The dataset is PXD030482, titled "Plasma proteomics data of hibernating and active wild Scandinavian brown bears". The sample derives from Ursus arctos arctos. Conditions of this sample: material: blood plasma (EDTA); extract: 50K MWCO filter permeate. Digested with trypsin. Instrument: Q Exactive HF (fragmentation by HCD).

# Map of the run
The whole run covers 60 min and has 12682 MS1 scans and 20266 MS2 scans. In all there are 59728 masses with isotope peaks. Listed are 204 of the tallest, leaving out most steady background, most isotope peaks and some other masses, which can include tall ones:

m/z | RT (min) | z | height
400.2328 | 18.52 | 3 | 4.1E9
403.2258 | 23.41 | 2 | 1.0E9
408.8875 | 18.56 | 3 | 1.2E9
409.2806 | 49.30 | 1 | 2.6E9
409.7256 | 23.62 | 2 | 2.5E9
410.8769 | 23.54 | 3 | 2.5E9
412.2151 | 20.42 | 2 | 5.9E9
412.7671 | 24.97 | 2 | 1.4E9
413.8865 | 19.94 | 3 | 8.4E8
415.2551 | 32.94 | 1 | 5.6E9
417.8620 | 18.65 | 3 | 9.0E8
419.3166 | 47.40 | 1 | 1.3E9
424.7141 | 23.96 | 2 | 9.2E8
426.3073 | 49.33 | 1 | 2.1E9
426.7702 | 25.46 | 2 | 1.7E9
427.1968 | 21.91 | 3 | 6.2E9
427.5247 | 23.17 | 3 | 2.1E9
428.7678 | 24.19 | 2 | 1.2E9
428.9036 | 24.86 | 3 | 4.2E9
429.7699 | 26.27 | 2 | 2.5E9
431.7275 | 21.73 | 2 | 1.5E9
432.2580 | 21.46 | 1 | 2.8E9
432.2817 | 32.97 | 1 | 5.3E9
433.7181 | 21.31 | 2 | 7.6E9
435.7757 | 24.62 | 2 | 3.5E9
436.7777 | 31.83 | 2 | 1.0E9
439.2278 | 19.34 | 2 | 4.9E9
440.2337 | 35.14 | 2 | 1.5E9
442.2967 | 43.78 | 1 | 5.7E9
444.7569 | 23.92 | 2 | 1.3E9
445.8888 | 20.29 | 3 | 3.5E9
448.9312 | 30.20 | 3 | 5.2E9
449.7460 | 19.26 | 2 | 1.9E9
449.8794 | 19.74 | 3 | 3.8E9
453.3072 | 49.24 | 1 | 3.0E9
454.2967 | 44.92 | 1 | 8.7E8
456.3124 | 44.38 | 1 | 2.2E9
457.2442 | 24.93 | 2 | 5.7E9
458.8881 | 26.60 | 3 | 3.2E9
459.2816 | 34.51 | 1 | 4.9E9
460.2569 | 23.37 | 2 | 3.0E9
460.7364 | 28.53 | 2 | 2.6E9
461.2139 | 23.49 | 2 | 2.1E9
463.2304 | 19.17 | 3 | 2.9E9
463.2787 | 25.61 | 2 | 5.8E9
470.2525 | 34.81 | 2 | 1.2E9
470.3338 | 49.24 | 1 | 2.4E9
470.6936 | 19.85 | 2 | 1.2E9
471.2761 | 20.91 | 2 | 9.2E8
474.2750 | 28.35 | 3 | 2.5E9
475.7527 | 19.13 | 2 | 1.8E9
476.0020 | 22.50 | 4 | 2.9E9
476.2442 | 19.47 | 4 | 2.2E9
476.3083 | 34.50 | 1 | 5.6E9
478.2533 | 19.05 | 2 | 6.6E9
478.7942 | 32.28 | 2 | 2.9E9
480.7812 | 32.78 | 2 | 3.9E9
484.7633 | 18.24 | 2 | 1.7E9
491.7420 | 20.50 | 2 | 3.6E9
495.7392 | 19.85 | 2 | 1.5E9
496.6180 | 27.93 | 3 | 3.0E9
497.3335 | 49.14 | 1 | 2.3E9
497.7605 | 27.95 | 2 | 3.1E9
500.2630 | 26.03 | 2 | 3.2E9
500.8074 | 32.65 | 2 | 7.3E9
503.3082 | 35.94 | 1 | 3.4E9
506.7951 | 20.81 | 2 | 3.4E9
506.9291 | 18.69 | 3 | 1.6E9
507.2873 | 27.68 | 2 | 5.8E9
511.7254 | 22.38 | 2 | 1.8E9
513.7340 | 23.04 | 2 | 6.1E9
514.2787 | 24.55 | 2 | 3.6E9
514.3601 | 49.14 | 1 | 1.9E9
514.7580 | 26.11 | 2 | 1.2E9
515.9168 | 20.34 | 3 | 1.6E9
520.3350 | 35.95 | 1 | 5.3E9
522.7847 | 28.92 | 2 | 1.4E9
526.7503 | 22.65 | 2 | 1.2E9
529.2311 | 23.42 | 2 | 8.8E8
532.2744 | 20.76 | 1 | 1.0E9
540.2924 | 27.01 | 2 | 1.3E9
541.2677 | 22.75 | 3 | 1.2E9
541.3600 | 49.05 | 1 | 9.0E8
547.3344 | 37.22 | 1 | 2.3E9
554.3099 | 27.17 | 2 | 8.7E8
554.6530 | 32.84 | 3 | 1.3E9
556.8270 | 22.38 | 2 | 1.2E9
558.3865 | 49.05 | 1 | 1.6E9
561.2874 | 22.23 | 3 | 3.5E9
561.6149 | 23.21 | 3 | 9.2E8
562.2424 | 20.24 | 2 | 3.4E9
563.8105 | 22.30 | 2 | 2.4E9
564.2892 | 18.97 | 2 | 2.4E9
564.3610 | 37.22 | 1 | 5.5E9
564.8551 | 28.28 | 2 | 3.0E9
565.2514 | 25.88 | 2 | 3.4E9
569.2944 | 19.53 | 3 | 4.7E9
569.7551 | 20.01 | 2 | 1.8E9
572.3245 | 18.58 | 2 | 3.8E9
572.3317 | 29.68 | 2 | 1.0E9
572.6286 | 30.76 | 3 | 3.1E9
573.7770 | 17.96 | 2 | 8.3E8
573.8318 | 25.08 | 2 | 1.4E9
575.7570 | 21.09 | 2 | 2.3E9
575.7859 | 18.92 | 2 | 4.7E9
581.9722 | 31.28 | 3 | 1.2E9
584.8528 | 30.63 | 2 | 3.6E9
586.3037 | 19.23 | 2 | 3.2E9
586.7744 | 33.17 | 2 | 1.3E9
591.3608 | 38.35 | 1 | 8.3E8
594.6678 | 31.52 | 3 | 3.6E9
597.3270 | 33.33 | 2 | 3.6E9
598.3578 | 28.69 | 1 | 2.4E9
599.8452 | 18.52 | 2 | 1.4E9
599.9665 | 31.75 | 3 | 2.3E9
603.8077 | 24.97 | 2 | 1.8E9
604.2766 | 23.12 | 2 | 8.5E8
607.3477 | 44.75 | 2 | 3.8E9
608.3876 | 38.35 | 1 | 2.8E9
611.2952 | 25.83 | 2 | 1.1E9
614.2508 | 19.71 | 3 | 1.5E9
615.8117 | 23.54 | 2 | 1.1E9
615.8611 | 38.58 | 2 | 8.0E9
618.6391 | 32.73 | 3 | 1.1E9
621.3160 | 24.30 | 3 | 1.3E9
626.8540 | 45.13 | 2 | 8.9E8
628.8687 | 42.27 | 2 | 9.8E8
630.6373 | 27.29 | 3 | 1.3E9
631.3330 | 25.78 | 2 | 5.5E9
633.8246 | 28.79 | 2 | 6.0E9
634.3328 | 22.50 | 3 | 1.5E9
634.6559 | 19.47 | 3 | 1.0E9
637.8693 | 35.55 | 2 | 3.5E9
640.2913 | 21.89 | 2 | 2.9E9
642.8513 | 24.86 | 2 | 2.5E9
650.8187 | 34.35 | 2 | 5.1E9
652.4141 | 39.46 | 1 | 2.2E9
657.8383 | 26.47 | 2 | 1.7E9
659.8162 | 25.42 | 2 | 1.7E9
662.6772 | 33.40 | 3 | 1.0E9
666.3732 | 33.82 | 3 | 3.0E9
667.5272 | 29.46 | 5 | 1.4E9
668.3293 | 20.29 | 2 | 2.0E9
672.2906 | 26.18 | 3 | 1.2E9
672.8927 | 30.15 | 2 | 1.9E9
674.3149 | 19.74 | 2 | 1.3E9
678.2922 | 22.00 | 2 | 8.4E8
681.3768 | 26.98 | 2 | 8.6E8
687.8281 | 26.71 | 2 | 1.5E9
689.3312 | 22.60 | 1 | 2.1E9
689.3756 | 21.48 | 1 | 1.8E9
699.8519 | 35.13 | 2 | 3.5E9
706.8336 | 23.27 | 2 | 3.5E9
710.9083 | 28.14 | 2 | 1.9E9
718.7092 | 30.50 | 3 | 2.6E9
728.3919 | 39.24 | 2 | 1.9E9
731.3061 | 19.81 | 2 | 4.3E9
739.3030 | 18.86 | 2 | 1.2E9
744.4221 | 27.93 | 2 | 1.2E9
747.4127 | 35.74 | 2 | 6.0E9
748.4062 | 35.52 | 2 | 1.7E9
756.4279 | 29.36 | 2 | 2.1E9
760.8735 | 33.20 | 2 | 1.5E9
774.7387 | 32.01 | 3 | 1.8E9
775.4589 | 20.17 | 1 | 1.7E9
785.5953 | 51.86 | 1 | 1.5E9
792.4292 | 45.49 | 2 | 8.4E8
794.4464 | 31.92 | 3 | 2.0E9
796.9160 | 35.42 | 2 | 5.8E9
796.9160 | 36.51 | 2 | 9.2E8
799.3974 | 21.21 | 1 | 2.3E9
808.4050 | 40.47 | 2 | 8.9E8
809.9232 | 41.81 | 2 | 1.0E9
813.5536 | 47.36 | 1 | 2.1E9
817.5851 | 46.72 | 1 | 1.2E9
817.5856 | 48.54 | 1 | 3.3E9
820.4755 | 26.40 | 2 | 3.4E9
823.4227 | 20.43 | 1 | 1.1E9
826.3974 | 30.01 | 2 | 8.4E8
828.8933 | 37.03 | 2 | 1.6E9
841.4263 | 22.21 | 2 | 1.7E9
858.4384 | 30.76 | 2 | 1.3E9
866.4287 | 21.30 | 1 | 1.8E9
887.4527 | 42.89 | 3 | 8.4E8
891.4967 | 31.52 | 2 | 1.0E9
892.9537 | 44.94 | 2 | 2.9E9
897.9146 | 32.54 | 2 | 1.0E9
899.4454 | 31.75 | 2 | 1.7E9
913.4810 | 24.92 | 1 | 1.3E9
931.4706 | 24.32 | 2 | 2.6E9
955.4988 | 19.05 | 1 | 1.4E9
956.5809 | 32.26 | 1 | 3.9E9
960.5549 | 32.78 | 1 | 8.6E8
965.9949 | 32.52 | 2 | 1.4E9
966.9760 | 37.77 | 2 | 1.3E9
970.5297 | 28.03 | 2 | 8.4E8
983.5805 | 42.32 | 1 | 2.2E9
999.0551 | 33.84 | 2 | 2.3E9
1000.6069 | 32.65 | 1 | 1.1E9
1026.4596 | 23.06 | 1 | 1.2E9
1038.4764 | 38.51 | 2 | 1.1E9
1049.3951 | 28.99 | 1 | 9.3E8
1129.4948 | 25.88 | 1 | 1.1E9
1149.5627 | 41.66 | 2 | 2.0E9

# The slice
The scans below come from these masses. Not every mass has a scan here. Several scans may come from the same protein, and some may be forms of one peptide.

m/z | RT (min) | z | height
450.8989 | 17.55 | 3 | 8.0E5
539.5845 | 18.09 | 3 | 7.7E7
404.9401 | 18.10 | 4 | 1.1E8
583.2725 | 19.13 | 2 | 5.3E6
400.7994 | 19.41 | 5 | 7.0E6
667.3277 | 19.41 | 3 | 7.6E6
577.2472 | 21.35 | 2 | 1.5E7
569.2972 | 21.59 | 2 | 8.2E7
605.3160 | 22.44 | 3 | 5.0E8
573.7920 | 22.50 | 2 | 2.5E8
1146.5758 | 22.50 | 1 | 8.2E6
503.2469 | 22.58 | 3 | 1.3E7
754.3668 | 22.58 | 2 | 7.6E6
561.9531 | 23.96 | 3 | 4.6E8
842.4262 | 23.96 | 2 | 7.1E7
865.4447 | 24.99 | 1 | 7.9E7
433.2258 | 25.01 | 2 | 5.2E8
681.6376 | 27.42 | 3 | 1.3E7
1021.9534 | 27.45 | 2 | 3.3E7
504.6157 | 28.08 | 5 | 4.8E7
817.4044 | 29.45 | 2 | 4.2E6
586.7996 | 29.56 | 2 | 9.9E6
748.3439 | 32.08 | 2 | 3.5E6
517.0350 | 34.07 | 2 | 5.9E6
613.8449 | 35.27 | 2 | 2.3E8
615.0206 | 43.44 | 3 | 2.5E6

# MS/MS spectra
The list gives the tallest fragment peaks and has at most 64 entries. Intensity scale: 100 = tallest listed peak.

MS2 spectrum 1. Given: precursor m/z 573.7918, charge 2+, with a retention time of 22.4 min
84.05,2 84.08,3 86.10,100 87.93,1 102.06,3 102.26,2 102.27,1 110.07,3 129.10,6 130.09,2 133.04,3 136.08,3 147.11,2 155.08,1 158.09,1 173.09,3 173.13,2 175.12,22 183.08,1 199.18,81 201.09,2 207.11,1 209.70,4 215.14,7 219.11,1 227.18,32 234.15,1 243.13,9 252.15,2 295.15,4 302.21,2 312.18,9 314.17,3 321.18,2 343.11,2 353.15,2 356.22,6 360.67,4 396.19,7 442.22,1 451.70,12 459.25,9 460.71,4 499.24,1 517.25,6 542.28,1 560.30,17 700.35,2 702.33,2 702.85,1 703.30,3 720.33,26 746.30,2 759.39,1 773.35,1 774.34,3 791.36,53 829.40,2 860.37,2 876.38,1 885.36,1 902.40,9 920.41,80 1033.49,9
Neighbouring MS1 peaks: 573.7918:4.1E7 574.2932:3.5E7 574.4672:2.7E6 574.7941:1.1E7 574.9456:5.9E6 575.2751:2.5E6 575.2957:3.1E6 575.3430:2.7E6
Proposed peptide: LLEAC(+57.02)TFHR 0.99
From: Serotransferrin (TF, A0A452RUE7, Ursus americanus)
Annotation: 86.10 is imm. L/I | 199.18 is a2 | 920.41 is y7 | 791.36 is y6 | 227.18 is b2 | 720.33 is y5 | 175.12 is y1 | 560.30 is y4 | 451.70 is y7-H2O++ | 459.25 is y3 | 902.40 is y7-H2O | 1033.49 is y8 | 243.13 is internal-LE | 312.18 is y2 | 396.19 is y6++ | 215.14 is internal-LE-CO | 356.22 is b3 | 517.25 is y8++ | 295.15 is y2-NH3 | 460.71 is y7++ | 360.67 is y5++ | 314.17 is internal-LEA | 173.09 is internal-EA-CO | 133.04 is imm. C(cam) | 774.34 is y6-NH3 | 703.30 is y5-NH3 | 102.06 is imm. E | 110.07 is imm. H | 84.05 is imm. E-H2O | 201.09 is internal-EA | 542.28 is y4-H2O | 158.09 is y1-NH3 | 773.35 is y6-H2O | 442.22 is y3-NH3 | 183.08 is internal-EA-H2O

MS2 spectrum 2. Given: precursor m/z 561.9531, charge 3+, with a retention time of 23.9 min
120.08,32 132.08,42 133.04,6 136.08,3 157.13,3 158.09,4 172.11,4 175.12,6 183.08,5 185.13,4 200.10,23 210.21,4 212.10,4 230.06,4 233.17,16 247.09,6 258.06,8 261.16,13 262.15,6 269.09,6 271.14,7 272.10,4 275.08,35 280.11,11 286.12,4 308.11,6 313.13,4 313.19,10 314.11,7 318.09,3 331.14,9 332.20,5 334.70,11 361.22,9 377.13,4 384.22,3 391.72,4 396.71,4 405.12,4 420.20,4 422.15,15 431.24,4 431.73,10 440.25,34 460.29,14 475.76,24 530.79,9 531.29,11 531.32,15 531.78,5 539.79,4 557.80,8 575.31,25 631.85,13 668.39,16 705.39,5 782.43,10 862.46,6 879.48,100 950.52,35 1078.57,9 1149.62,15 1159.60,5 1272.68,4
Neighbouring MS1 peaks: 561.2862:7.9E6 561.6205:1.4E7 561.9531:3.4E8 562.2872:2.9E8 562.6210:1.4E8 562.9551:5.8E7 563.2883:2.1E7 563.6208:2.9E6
Proposed peptide: NC(+57.02)FLAQAPNHAVVSR 0.99
From: Serotransferrin (TF, A0A452RUE7, Ursus americanus)
Annotation: 879.48 is y8 | 950.52 is y9 | 275.08 is b2 | 440.25 is y8++ | 120.08 is imm. F | 575.31 is y11++ | 475.76 is y9++ | 200.10 is internal-AQ | 233.17 is internal-FL-CO | 668.39 is y6 | 531.32 is y5 | 422.15 is b3 | 1149.62 is y11 | 460.29 is y4 | 631.85 is y12++ | 261.16 is internal-FL | 334.70 is y6++ | 280.11 is internal-C(+57.02)F-CO | 531.29 is y10-H2O++ 13C | 782.43 is y7 | 313.19 is internal-LAQ | 431.73 is y8-NH3++ | 530.79 is y10-H2O++ | 1078.57 is y10 | 361.22 is y3 | 258.06 is b2-NH3 | 271.14 is internal-AQA | 247.09 is a2 | 133.04 is imm. C(cam) | 862.46 is y8-NH3 | 262.15 is y2 | 175.12 is y1 | 308.11 is internal-C(+57.02)F | 332.20 is internal-FLA | 705.39 is y13++ | 539.79 is y10++ | 212.10 is internal-PN | 405.12 is b3-NH3 | 158.09 is y1-NH3 | 391.72 is y7++ | 172.11 is y3-H2O++ | 185.13 is internal-LA | 420.20 is internal-APNH | 431.24 is y8-H2O++ | 157.13 is internal-LA-CO | 384.22 is internal-LAQA

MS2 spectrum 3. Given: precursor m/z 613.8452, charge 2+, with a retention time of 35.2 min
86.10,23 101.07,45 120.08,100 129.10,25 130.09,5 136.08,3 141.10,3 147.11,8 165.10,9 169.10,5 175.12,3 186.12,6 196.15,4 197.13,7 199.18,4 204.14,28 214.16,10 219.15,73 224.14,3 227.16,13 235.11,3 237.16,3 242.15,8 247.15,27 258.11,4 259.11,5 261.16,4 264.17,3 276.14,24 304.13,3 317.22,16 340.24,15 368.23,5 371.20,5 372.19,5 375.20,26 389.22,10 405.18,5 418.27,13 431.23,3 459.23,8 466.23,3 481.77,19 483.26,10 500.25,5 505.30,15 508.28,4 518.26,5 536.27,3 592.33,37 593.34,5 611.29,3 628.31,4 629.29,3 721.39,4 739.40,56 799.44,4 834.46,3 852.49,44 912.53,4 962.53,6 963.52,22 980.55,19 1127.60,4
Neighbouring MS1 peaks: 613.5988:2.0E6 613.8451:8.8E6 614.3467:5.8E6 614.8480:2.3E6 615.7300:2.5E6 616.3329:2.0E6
Proposed peptide: VFQLFSSTLGK 0.99
From: Serotransferrin (TF, A0A452RUE7, Ursus americanus)
Annotation: 120.08 is imm. F | 219.15 is a2 | 739.40 is y7 | 101.07 is imm. Q | 852.49 is y8 | 592.33 is y6 | 204.14 is y2 | 247.15 is b2 | 375.20 is b3 | 129.10 is y1-H2O | 276.14 is internal-FQ | 86.10 is imm. L/I | 963.52 is y9-NH3 | 980.55 is y9 | 481.77 is y9-H2O++ | 317.22 is y3 | 505.30 is y5 | 418.27 is y4 | 214.16 is internal-QL-CO | 389.22 is internal-FQL | 147.11 is y1 | 242.15 is internal-QL | 962.53 is y9-H2O | 186.12 is y2-H2O | 130.09 is y1-NH3 | 1127.60 is y10 | 261.16 is internal-LF | 721.39 is y7-H2O | 235.11 is internal-FS

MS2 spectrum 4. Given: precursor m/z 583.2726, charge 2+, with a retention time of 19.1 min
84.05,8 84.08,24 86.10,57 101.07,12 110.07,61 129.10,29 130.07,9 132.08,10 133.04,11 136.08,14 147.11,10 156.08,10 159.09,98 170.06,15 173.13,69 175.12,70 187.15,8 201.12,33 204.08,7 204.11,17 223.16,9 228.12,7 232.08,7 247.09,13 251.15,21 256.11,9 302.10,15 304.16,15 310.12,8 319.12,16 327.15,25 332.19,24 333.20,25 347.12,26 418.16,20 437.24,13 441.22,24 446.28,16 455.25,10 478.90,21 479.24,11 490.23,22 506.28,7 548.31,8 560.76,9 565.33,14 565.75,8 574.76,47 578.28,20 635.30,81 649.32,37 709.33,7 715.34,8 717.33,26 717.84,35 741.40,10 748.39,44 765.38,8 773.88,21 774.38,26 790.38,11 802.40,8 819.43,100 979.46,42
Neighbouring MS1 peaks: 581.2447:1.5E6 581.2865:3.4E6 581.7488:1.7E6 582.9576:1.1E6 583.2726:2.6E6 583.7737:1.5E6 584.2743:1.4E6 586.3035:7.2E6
Proposed peptide: WC(+57.02)AIGHHER 0.99
From: Serotransferrin (TF, A0A452RUE7, Ursus americanus)
Annotation: 819.43 is y7 | 159.09 is imm. W | 635.30 is y5 | 175.12 is y1 | 110.07 is imm. H | 86.10 is imm. L/I | 574.76 is p-NH3++ | 748.39 is y6 | 979.46 is y8 | 347.12 is b2 | 441.22 is y3 | 490.23 is y8++ | 418.16 is b3 | 578.28 is y4 | 319.12 is a2 | 304.16 is y2 | 133.04 is imm. C(cam) | 84.05 is imm. E-H2O | 802.40 is y7-NH3 | 204.08 is internal-C(+57.02)A-CO | 232.08 is internal-C(+57.02)A

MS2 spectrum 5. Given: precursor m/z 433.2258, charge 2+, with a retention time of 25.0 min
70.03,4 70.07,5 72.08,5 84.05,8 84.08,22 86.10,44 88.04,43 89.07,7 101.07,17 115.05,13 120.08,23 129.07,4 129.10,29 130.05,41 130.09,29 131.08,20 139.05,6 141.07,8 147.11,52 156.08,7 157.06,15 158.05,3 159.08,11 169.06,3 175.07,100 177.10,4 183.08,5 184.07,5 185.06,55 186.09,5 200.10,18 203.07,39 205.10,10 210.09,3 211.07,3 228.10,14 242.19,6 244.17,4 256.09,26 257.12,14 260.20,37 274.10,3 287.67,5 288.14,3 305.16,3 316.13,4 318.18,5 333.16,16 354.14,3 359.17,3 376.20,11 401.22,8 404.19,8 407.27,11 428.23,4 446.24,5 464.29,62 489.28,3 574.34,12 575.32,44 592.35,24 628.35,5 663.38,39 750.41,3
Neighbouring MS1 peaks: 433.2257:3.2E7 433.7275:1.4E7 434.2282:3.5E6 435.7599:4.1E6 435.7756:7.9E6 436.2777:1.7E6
Proposed peptide: DSAQGFLK 0.99
From: Serotransferrin (TF, A0A452RUE7, Ursus americanus)
Annotation: 175.07 is a2 | 464.29 is y4 | 185.06 is b2-H2O | 147.11 is y1 | 86.10 is imm. L/I | 575.32 is y5-NH3 | 88.04 is a1 | 663.38 is y6 | 203.07 is b2 | 260.20 is y2 | 129.10 is y1-H2O | 130.09 is y1-NH3 | 256.09 is b3-H2O | 592.35 is y5 | 120.08 is imm. F | 84.08 is imm. K-NH3 | 131.08 is internal-SA-CO | 200.10 is internal-AQ | 101.07 is imm. Q | 333.16 is internal-QGF | 257.12 is internal-AQG | 407.27 is y3 | 159.08 is internal-SA | 205.10 is internal-GF | 84.05 is imm. Q-NH3 | 141.07 is internal-SA-H2O | 404.19 is internal-AQGF | 242.19 is y2-H2O | 186.09 is internal-QG | 446.24 is internal-QGFL | 318.18 is internal-GFL | 177.10 is internal-GF-CO | 750.41 is y7 | 274.10 is b3

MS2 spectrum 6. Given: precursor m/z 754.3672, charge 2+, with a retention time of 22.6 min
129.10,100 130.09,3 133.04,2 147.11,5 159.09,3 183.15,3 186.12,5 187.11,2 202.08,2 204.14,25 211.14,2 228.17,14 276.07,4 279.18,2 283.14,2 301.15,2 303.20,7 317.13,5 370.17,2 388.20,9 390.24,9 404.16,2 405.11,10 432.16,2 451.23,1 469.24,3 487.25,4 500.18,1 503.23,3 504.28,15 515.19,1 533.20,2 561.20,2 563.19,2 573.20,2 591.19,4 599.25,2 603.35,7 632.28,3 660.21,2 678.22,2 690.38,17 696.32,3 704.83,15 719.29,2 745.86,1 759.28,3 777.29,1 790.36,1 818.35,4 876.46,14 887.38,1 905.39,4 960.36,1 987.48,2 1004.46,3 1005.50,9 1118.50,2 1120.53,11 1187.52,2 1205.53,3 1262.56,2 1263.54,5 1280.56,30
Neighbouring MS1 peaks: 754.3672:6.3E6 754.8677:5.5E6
Proposed peptide: VKC(+57.02)DEWSVNSVGK 0.99
From: Serotransferrin (TF, A0A452RUE7, Ursus americanus)
Annotation: 129.10 is y1-H2O | 1280.56 is y11 | 204.14 is y2 | 690.38 is y7 | 504.28 is y5 | 704.83 is y12++ | 876.46 is y8 | 228.17 is b2 | 1120.53 is y10 | 405.11 is internal-C(+57.02)DE | 390.24 is y4 | 1005.50 is y9 | 388.20 is b3 | 303.20 is y3 | 603.35 is y6 | 147.11 is y1 | 186.12 is y2-H2O | 1263.54 is y11-NH3 | 905.39 is b7 | 591.19 is internal-C(+57.02)DEW | 276.07 is internal-C(+57.02)D | 818.35 is b6 | 487.25 is y5-NH3 | 632.28 is b5 | 130.09 is y1-NH3 | 503.23 is b4 | 1004.46 is b8 | 1205.53 is b10 | 159.09 is imm. W | 696.32 is y12-NH3++ | 301.15 is internal-SVN | 1262.56 is y11-H2O | 187.11 is y2-NH3 | 211.14 is b2-NH3 | 1187.52 is b10-H2O | 133.04 is imm. C(cam) | 404.16 is internal-KC(+57.02)D | 283.14 is internal-SVN-H2O | 1118.50 is b9 | 202.08 is internal-NS | 533.20 is internal-KC(+57.02)DE | 887.38 is b7-H2O | 790.36 is a6 | 745.86 is p-NH3++

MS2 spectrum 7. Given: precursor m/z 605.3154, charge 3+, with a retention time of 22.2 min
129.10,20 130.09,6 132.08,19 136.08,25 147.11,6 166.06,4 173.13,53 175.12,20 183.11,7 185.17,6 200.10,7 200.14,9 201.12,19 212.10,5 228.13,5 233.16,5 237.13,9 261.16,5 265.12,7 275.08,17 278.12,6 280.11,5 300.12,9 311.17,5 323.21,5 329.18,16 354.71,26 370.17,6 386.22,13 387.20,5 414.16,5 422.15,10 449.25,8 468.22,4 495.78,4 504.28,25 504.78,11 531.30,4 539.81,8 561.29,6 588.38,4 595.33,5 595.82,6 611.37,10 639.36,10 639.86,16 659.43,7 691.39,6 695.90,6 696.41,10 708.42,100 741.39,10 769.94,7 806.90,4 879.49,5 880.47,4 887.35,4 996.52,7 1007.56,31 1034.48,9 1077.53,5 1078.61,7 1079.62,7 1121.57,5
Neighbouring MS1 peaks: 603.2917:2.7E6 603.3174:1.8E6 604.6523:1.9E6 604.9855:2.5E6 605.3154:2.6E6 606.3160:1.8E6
Proposed peptide: NC(+57.02)FLAQAPNHAVVSRK with an M+2 precursor 0.55 / NC(+57.02)FLAQ(+0.98)APNHAVVSRK with an M+1 precursor 0.30 / something unlisted 0.15
From: Serotransferrin (TF, A0A452RUE7, Ursus americanus)
Annotation for the leading candidate: 1007.56 is y9 | 129.10 is y1-H2O | 275.08 is b2 | 639.86 is y12++ 13C | 639.36 is y12++ | 422.15 is b3 | 539.81 is y10++ | 659.43 is y6 | 1078.61 is y10 | 147.11 is y1 | 130.09 is y1-NH3 | 695.90 is y13++ | 595.33 is y11-NH3++ | 588.38 is y5 | 495.78 is y9-NH3++ | 531.30 is y10-NH3++

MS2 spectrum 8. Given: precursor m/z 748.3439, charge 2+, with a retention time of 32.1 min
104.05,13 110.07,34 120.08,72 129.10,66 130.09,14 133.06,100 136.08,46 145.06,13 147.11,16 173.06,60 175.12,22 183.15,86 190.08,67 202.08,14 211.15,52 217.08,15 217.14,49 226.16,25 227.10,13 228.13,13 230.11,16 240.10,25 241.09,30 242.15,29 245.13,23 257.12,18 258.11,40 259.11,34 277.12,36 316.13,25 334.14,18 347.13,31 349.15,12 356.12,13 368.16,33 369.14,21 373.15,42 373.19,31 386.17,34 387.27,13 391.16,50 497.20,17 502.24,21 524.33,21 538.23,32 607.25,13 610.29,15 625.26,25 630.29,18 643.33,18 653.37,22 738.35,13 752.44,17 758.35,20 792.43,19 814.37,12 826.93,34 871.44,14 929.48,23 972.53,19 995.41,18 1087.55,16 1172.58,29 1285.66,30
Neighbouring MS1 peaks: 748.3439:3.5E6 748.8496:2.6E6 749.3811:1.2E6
Proposed peptide: MLQEQQLSFGGSGN 0.90
From: Serotransferrin (TF, A0A452RUE7, Ursus americanus)
Annotation: 133.06 is y1 | 120.08 is imm. F | 190.08 is y2 | 173.06 is y2-NH3 | 391.16 is y5 | 217.14 is a2 | 373.15 is y5-H2O | 258.11 is internal-QE | 277.12 is y3 | 386.17 is internal-QEQ | 259.11 is y3-H2O | 368.16 is internal-QEQ-H2O | 538.23 is y6 | 373.19 is b3 | 242.15 is internal-LQ | 316.13 is y4-H2O | 240.10 is internal-QE-H2O | 625.26 is y7 | 245.13 is b2 | 502.24 is b4 | 758.35 is b6 | 334.14 is y4 | 257.12 is internal-QQ | 630.29 is b5 | 230.11 is internal-QE-CO | 202.08 is internal-GGS | 871.44 is b7 | 145.06 is internal-GS | 738.35 is y8 | 607.25 is y7-H2O | 104.05 is imm. M | 349.15 is internal-SFGG

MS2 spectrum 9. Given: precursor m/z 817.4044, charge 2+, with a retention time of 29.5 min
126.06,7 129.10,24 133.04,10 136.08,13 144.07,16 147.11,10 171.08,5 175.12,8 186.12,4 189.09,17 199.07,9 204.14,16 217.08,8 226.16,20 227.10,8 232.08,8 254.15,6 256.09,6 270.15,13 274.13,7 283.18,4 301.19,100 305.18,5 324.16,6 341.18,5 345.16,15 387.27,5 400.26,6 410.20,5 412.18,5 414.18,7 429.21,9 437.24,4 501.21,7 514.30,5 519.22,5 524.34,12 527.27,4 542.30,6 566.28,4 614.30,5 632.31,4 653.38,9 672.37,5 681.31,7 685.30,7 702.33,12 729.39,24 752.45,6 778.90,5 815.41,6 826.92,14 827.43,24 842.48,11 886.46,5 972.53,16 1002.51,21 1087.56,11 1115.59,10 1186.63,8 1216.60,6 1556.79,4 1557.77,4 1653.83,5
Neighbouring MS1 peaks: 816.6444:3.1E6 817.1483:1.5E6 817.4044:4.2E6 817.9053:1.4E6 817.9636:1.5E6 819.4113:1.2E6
Proposed peptide: SSLC(+57.02)ALC(+57.02)IGSANVPGK 0.99
From: Serotransferrin (TF, A0A452RUE7, Ursus americanus)
Annotation: 301.19 is y3 | 129.10 is y1-H2O | 729.39 is y8 | 1002.51 is y10 | 204.14 is y2 | 345.16 is internal-LC(+57.02)A | 270.15 is b3-H2O | 842.48 is y9 | 1115.59 is y11 | 133.04 is imm. C(cam) | 147.11 is y1 | 1186.63 is y12 | 501.21 is b5-H2O | 400.26 is y4 | 254.15 is internal-VPG | 519.22 is b5 | 672.37 is y7 | 514.30 is y5 | 614.30 is b6-H2O | 632.31 is b6 | 283.18 is y3-H2O | 186.12 is y2-H2O

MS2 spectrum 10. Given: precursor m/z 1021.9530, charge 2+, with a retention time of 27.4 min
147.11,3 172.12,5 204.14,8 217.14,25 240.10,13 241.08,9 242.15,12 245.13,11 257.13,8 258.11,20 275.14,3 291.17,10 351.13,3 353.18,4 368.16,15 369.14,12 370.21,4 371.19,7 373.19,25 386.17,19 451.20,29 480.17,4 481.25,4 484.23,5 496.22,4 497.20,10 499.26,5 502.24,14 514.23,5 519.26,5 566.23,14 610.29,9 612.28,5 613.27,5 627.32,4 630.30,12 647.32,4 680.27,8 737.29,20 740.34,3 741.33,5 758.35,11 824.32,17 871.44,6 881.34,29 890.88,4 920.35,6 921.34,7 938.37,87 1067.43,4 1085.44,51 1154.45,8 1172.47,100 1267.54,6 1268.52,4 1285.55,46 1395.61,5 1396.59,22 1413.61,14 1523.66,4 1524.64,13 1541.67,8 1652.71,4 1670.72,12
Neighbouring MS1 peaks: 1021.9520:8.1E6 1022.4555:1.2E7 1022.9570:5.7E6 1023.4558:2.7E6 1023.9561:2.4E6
Compared with scan 8, the neutral mass is about 547.22 Da heavier. Shared peaks include scan 8's b2, b3, b4, b5, b6 and b7. Moved by the same mass: scan 8's y1 to 680.27 (y6 here), y2 to 737.29 (y7 here), y3 to 824.32 (y8 here), y4 to 881.34 (y9 here), y5 to 938.37 (y10 here).
Proposed peptide: MLQEQQLSFGGSGNDC(+57.02)SGK 0.99
From: Serotransferrin (TF, A0A452RUE7, Ursus americanus)
Annotation: 1172.47 is y12 | 938.37 is y10 | 1085.44 is y11 | 1285.55 is y13 | 451.20 is y4 | 881.34 is y9 | 217.14 is a2 | 373.19 is b3 | 1396.59 is y14-NH3 | 258.11 is internal-QE | 737.29 is y7 | 386.17 is internal-QEQ | 824.32 is y8 | 368.16 is internal-QEQ-H2O | 502.24 is b4 | 1413.61 is y14 | 566.23 is y5 | 1524.64 is y15-NH3 | 240.10 is internal-QE-H2O | 242.15 is internal-LQ | 1670.72 is y16 | 630.30 is b5 | 758.35 is b6 | 245.13 is b2 | 291.17 is y3 | 680.27 is y6 | 257.13 is internal-QQ | 1154.45 is y12-H2O | 204.14 is y2 | 1541.67 is y15 | 371.19 is internal-LQE | 921.34 is y10-NH3 | 920.35 is y10-H2O | 871.44 is b7 | 1267.54 is y13-H2O | 741.33 is b6-NH3 | 1395.61 is y14-H2O | 514.23 is internal-QEQQ | 484.23 is b4-H2O | 612.28 is b5-H2O | 613.27 is b5-NH3 | 353.18 is internal-LQE-H2O | 1652.71 is y16-H2O | 890.88 is y17-H2O++ | 1268.52 is y13-NH3 | 1067.43 is y11-H2O | 1523.66 is y15-H2O | 370.21 is internal-QQL | 740.34 is b6-H2O | 147.11 is y1

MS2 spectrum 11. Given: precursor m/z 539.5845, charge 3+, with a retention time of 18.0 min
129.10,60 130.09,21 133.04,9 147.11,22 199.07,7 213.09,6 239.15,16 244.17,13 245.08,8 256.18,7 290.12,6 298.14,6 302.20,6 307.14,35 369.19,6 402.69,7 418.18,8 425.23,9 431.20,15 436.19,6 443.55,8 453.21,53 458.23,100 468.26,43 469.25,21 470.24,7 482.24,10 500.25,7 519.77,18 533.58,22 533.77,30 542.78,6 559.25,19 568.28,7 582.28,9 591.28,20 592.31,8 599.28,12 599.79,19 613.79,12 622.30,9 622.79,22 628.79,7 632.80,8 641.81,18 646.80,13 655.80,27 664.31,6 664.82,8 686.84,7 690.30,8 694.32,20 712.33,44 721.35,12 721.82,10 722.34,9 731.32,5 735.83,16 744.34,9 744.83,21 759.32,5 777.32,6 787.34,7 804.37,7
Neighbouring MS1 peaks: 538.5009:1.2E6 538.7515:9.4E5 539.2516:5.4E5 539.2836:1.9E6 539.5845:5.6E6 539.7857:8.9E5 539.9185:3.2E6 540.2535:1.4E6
Proposed peptide: EDVRPDTPRDEC(+57.02)K 0.99
From: Serotransferrin (TF, A0A452RUE7, Ursus americanus)
Annotation: 458.23 is y11+++ | 129.10 is y1-H2O | 453.21 is y7++ | 712.33 is b6 | 468.26 is internal-DVRP | 307.14 is y2 | 533.77 is b9++ | 655.80 is b11++ | 147.11 is y1 | 533.58 is p-H2O+++ | 130.09 is y1-NH3 | 694.32 is b6-H2O | 591.28 is b10++ | 559.25 is y9++ | 735.83 is b12++ | 646.80 is b11-H2O++ | 482.24 is b4-H2O | 133.04 is imm. C(cam) | 582.28 is b10-H2O++ | 418.18 is y3-H2O | 245.08 is b2 | 256.18 is internal-VR | 500.25 is b4 | 787.34 is y6-NH3 | 628.79 is y10-NH3++ | 686.84 is y11++ | 804.37 is y6 | 402.69 is y6++ | 470.24 is internal-RPDT | 369.19 is internal-RPD | 213.09 is internal-PD | 436.19 is y3 | 290.12 is y2-NH3

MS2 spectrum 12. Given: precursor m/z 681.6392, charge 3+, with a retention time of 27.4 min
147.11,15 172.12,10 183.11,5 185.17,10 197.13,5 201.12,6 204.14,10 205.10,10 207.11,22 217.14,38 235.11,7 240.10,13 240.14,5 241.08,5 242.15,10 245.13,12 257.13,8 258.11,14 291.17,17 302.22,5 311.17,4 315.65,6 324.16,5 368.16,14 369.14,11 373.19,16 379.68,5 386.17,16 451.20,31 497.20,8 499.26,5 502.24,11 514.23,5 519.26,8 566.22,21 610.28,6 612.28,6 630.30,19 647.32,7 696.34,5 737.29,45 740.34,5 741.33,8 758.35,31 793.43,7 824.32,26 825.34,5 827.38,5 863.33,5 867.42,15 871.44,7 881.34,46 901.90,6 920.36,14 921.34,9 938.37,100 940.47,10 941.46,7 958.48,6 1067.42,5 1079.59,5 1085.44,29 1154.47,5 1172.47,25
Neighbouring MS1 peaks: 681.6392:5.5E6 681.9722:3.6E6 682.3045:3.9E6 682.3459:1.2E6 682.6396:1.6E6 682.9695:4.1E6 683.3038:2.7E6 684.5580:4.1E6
Same neutral mass as scan 10, at another charge and at about the same time. The peaks in common include that scan's y4, y5, y7, y8, y9, y10, y11 and y12.
Proposed peptide: MLQEQQLSFGGSGNDC(+57.02)SGK 0.99
From: Serotransferrin (TF, A0A452RUE7, Ursus americanus)
Annotation: 938.37 is y10 | 881.34 is y9 | 737.29 is y7 | 217.14 is a2 | 451.20 is y4 | 758.35 is b6 | 1085.44 is y11 | 824.32 is y8 | 1172.47 is y12 | 207.11 is internal-SF-CO | 566.22 is y5 | 630.30 is b5 | 291.17 is y3 | 373.19 is b3 | 386.17 is internal-QEQ | 147.11 is y1 | 368.16 is internal-QEQ-H2O | 258.11 is internal-QE | 920.36 is y10-H2O | 240.10 is internal-QE-H2O | 245.13 is b2 | 502.24 is b4 | 242.15 is internal-LQ | 204.14 is y2 | 205.10 is internal-FG | 921.34 is y10-NH3 | 257.13 is internal-QQ | 741.33 is b6-NH3 | 235.11 is internal-SF | 871.44 is b7 | 201.12 is internal-LS | 612.28 is b5-H2O | 958.48 is b8 | 514.23 is internal-QEQQ | 863.33 is y9-H2O | 1067.42 is y11-H2O | 1154.47 is y12-H2O | 183.11 is internal-LS-H2O | 740.34 is b6-H2O

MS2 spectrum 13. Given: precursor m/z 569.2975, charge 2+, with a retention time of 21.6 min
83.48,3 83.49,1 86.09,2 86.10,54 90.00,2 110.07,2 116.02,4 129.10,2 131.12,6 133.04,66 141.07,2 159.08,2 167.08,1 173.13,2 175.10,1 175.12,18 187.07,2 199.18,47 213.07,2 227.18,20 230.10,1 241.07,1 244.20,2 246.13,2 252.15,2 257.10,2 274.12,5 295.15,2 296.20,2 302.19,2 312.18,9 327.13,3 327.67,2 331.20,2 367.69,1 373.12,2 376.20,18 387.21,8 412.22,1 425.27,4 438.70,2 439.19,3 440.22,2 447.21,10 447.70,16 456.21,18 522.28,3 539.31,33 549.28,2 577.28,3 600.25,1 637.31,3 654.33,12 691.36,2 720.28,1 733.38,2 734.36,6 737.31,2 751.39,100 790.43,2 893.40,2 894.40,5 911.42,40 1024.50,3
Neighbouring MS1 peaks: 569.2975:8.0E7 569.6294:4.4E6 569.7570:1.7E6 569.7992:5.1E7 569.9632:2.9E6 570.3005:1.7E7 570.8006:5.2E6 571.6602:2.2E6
Proposed peptide: LLC(+57.02)PDNLHR 0.99
From: Serotransferrin (TF, A0A452RUE7, Ursus americanus)
Annotation: 751.39 is y6 | 133.04 is imm. C(cam) | 86.10 is imm. L/I | 199.18 is a2 | 911.42 is y7 | 539.31 is y4 | 227.18 is b2 | 456.21 is y7++ | 175.12 is y1 | 376.20 is y6++ | 447.70 is y7-NH3++ | 654.33 is y5 | 447.21 is y7-H2O++ | 312.18 is y2 | 387.21 is b3 | 734.36 is y6-NH3 | 274.12 is internal-LC(+57.02) | 894.40 is y7-NH3 | 425.27 is y3 | 522.28 is y4-NH3 | 577.28 is internal-PDNLH | 637.31 is y5-NH3 | 327.13 is internal-PDN | 1024.50 is y8 | 733.38 is y6-H2O | 246.13 is internal-LC(+57.02)-CO | 295.15 is y2-NH3 | 373.12 is internal-C(+57.02)PD | 110.07 is imm. H | 440.22 is internal-PDNL | 893.40 is y7-H2O | 327.67 is y5++ | 367.69 is y6-NH3++

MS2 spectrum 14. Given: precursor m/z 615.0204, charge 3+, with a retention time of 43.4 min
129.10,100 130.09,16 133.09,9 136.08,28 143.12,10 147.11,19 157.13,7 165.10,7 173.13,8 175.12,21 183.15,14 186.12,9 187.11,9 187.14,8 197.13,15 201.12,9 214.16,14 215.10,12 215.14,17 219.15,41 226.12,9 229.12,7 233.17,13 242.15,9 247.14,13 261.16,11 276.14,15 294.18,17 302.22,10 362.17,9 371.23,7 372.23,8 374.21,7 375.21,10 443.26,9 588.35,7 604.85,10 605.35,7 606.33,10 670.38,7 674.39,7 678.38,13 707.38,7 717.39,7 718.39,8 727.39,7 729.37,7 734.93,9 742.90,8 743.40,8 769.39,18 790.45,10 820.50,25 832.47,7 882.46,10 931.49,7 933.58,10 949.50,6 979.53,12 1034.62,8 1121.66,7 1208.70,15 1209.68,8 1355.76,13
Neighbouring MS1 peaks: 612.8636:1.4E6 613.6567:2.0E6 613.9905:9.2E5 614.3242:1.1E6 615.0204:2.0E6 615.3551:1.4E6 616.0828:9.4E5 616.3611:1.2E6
Relative to scan 3, this peptide measures about 616.36 Da heavier. The peaks in common include scan 3's b2, b3 and y1. Shifted by that mass: that scan's y2 to 820.50 (y7 here), y3 to 933.58 (y8 here), y4 to 1034.62 (y9 here), y5 to 1121.66 (y10 here), y6 to 1208.70 (y11 here).
Proposed peptide: VFQLFSSTLGKDLLFK 0.99
From: Serotransferrin (TF, A0A452RUE7, Ursus americanus)
Annotation: 129.10 is y1-H2O | 219.15 is a2 | 820.50 is y7 | 147.11 is y1 | 294.18 is y2 | 130.09 is y1-NH3 | 1208.70 is y11 | 678.38 is y12++ | 1355.76 is y12 | 247.14 is b2 | 933.58 is y8 | 604.85 is y11++ | 375.21 is b3 | 734.93 is y13++ | 1034.62 is y9 | 1121.66 is y10

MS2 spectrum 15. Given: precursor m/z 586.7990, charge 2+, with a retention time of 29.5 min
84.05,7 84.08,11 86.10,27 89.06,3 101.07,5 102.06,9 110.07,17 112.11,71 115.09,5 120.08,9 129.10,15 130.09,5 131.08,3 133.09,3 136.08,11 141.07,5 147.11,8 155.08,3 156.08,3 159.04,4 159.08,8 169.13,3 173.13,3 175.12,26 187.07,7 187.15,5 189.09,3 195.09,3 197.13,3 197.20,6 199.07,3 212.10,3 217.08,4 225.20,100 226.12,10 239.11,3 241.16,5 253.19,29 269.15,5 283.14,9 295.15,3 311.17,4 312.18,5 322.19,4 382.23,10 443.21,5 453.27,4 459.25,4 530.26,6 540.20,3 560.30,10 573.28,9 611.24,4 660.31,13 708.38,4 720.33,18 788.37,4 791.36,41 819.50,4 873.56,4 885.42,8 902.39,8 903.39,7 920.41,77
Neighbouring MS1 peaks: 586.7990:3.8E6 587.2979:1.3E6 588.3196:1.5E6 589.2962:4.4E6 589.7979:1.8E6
Proposed peptide: (+26.02)-LLEAC(+57.02)TFHR 0.40 / something unlisted 0.60
From: Serotransferrin (TF, A0A452RUE7, Ursus americanus), if the peptide is right
Annotation: 225.20 is a2 | 920.41 is y7 | 112.11 is a1 | 791.36 is y6 | 253.19 is b2 | 86.10 is imm. L/I | 175.12 is y1 | 720.33 is y5 | 110.07 is imm. H | 382.23 is b3 | 560.30 is y4 | 120.08 is imm. F | 102.06 is imm. E | 902.39 is y7-H2O | 903.39 is y7-NH3 | 84.05 is imm. E-H2O | 312.18 is y2 | 459.25 is y3 | 453.27 is b4 | 295.15 is y2-NH3

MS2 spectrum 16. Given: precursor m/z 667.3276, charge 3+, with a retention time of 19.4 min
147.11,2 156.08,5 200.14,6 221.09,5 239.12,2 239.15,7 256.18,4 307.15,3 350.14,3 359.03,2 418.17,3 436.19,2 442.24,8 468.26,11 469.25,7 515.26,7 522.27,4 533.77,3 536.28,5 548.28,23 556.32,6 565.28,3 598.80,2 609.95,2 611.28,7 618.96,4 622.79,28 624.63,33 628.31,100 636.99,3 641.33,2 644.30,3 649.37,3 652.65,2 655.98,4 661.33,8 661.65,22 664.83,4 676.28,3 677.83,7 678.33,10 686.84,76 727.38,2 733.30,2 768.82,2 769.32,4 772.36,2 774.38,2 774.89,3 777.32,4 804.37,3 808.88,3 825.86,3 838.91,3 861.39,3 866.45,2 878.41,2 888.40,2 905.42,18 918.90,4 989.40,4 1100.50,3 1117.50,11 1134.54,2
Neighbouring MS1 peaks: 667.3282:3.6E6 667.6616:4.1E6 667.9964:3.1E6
Compared with scan 11, the neutral mass is about 383.23 Da heavier. Recurring here: scan 11's y1, y2, y3, y6 and y11++. Shifted by that mass: that scan's b2 to 628.31 (b5 here).
Proposed peptide: NLREDVRPDTPRDEC(+57.02)K 0.99
From: Serotransferrin (TF, A0A452RUE7, Ursus americanus)
Annotation: 628.31 is b5 | 686.84 is y11++ | 548.28 is b9++ | 661.65 is p-NH3+++ | 905.42 is y7 | 468.26 is internal-DVRP | 1117.50 is y9 | 678.33 is y11-NH3++ | 442.24 is b7++ | 661.33 is p-H2O+++ | 611.28 is b5-NH3 | 677.83 is y11-H2O++ | 200.14 is a2 | 256.18 is internal-VR | 307.15 is y2 | 804.37 is y6 | 808.88 is y13++ | 838.91 is b14-NH3++ | 418.17 is y3-H2O | 774.89 is b13-NH3++ 13C | 866.45 is b7-NH3 | 727.38 is b6 | 774.38 is b13-NH3++ | 878.41 is y14-NH3++ | 436.19 is y3 | 598.80 is b10++ | 888.40 is y7-NH3 | 147.11 is y1

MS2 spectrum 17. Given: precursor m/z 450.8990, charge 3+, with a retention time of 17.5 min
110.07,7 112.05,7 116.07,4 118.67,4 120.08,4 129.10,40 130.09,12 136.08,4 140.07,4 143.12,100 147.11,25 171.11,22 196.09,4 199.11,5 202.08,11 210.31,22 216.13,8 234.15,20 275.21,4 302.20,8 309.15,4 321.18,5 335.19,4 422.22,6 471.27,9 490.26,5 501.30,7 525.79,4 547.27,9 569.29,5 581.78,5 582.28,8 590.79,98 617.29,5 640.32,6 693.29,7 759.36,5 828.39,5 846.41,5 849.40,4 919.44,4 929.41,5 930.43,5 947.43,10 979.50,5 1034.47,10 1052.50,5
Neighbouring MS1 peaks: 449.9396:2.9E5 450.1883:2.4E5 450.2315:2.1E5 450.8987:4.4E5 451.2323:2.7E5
Proposed peptide: AVSNLRQC(+57.02)STSK 0.99
From: Serotransferrin (TF, A0A452RUE7, Ursus americanus)
Annotation: 143.12 is a2 | 590.79 is y10++ | 129.10 is y1-H2O | 147.11 is y1 | 171.11 is b2 | 234.15 is y2 | 130.09 is y1-NH3 | 202.08 is internal-SN | 471.27 is internal-SNLR | 547.27 is y9++ | 582.28 is y10-NH3++ | 216.13 is y2-H2O | 693.29 is y6-NH3 | 640.32 is y11++ | 422.22 is y4 | 979.50 is y8 | 490.26 is y8++ | 581.78 is y10-H2O++ | 849.40 is y7-NH3 | 335.19 is y3

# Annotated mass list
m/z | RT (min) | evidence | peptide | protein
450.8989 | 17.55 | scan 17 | AVSNLRQC(+57.02)STSK | Serotransferrin (A0A452RUE7)
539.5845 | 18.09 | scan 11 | EDVRPDTPRDEC(+57.02)K | Serotransferrin (A0A452RUE7)
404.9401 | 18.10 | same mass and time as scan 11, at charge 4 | EDVRPDTPRDEC(+57.02)K | Serotransferrin (A0A452RUE7)
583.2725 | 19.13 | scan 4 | WC(+57.02)AIGHHER | Serotransferrin (A0A452RUE7)
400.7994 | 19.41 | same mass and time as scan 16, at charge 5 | NLREDVRPDTPRDEC(+57.02)K | Serotransferrin (A0A452RUE7)
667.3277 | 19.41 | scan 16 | NLREDVRPDTPRDEC(+57.02)K | Serotransferrin (A0A452RUE7)
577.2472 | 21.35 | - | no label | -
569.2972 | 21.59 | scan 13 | LLC(+57.02)PDNLHR | Serotransferrin (A0A452RUE7)
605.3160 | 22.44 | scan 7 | NC(+57.02)FLAQAPNHAVVSRK with an M+2 precursor (uncertain) | Serotransferrin (A0A452RUE7)
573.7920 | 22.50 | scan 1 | LLEAC(+57.02)TFHR | Serotransferrin (A0A452RUE7)
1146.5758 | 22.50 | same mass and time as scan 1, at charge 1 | LLEAC(+57.02)TFHR | Serotransferrin (A0A452RUE7)
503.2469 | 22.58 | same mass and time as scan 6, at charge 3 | VKC(+57.02)DEWSVNSVGK | Serotransferrin (A0A452RUE7)
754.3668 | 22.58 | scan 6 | VKC(+57.02)DEWSVNSVGK | Serotransferrin (A0A452RUE7)
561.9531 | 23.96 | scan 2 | NC(+57.02)FLAQAPNHAVVSR | Serotransferrin (A0A452RUE7)
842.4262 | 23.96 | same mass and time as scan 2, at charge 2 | NC(+57.02)FLAQAPNHAVVSR | Serotransferrin (A0A452RUE7)
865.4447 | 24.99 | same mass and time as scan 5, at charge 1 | DSAQGFLK | Serotransferrin (A0A452RUE7)
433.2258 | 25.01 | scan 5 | DSAQGFLK | Serotransferrin (A0A452RUE7)
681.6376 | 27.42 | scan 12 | MLQEQQLSFGGSGNDC(+57.02)SGK | Serotransferrin (A0A452RUE7)
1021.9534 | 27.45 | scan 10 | MLQEQQLSFGGSGNDC(+57.02)SGK | Serotransferrin (A0A452RUE7)
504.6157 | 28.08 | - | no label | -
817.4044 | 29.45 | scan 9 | SSLC(+57.02)ALC(+57.02)IGSANVPGK | Serotransferrin (A0A452RUE7)
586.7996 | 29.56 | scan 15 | (+26.02)-LLEAC(+57.02)TFHR (only a guess) | Serotransferrin (A0A452RUE7), if the peptide is right
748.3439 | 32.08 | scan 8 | MLQEQQLSFGGSGN | Serotransferrin (A0A452RUE7)
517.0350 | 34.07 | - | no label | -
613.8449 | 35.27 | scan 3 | VFQLFSSTLGK | Serotransferrin (A0A452RUE7)
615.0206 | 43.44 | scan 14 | VFQLFSSTLGKDLLFK | Serotransferrin (A0A452RUE7)

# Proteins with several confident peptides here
- Scans 1, 2, 3, 4, 5, 6, 7, 8, 9, 10, 11, 12, 13, 14, 16 and 17: 15 peptides of Serotransferrin (TF, A0A452RUE7, Ursus americanus). These scans cover residues 249-257, 306-329, 350-365, 369-390, 519-534, 606-621, 630-648 and 688-708 of its 709 residues. Scan 15 may belong here too.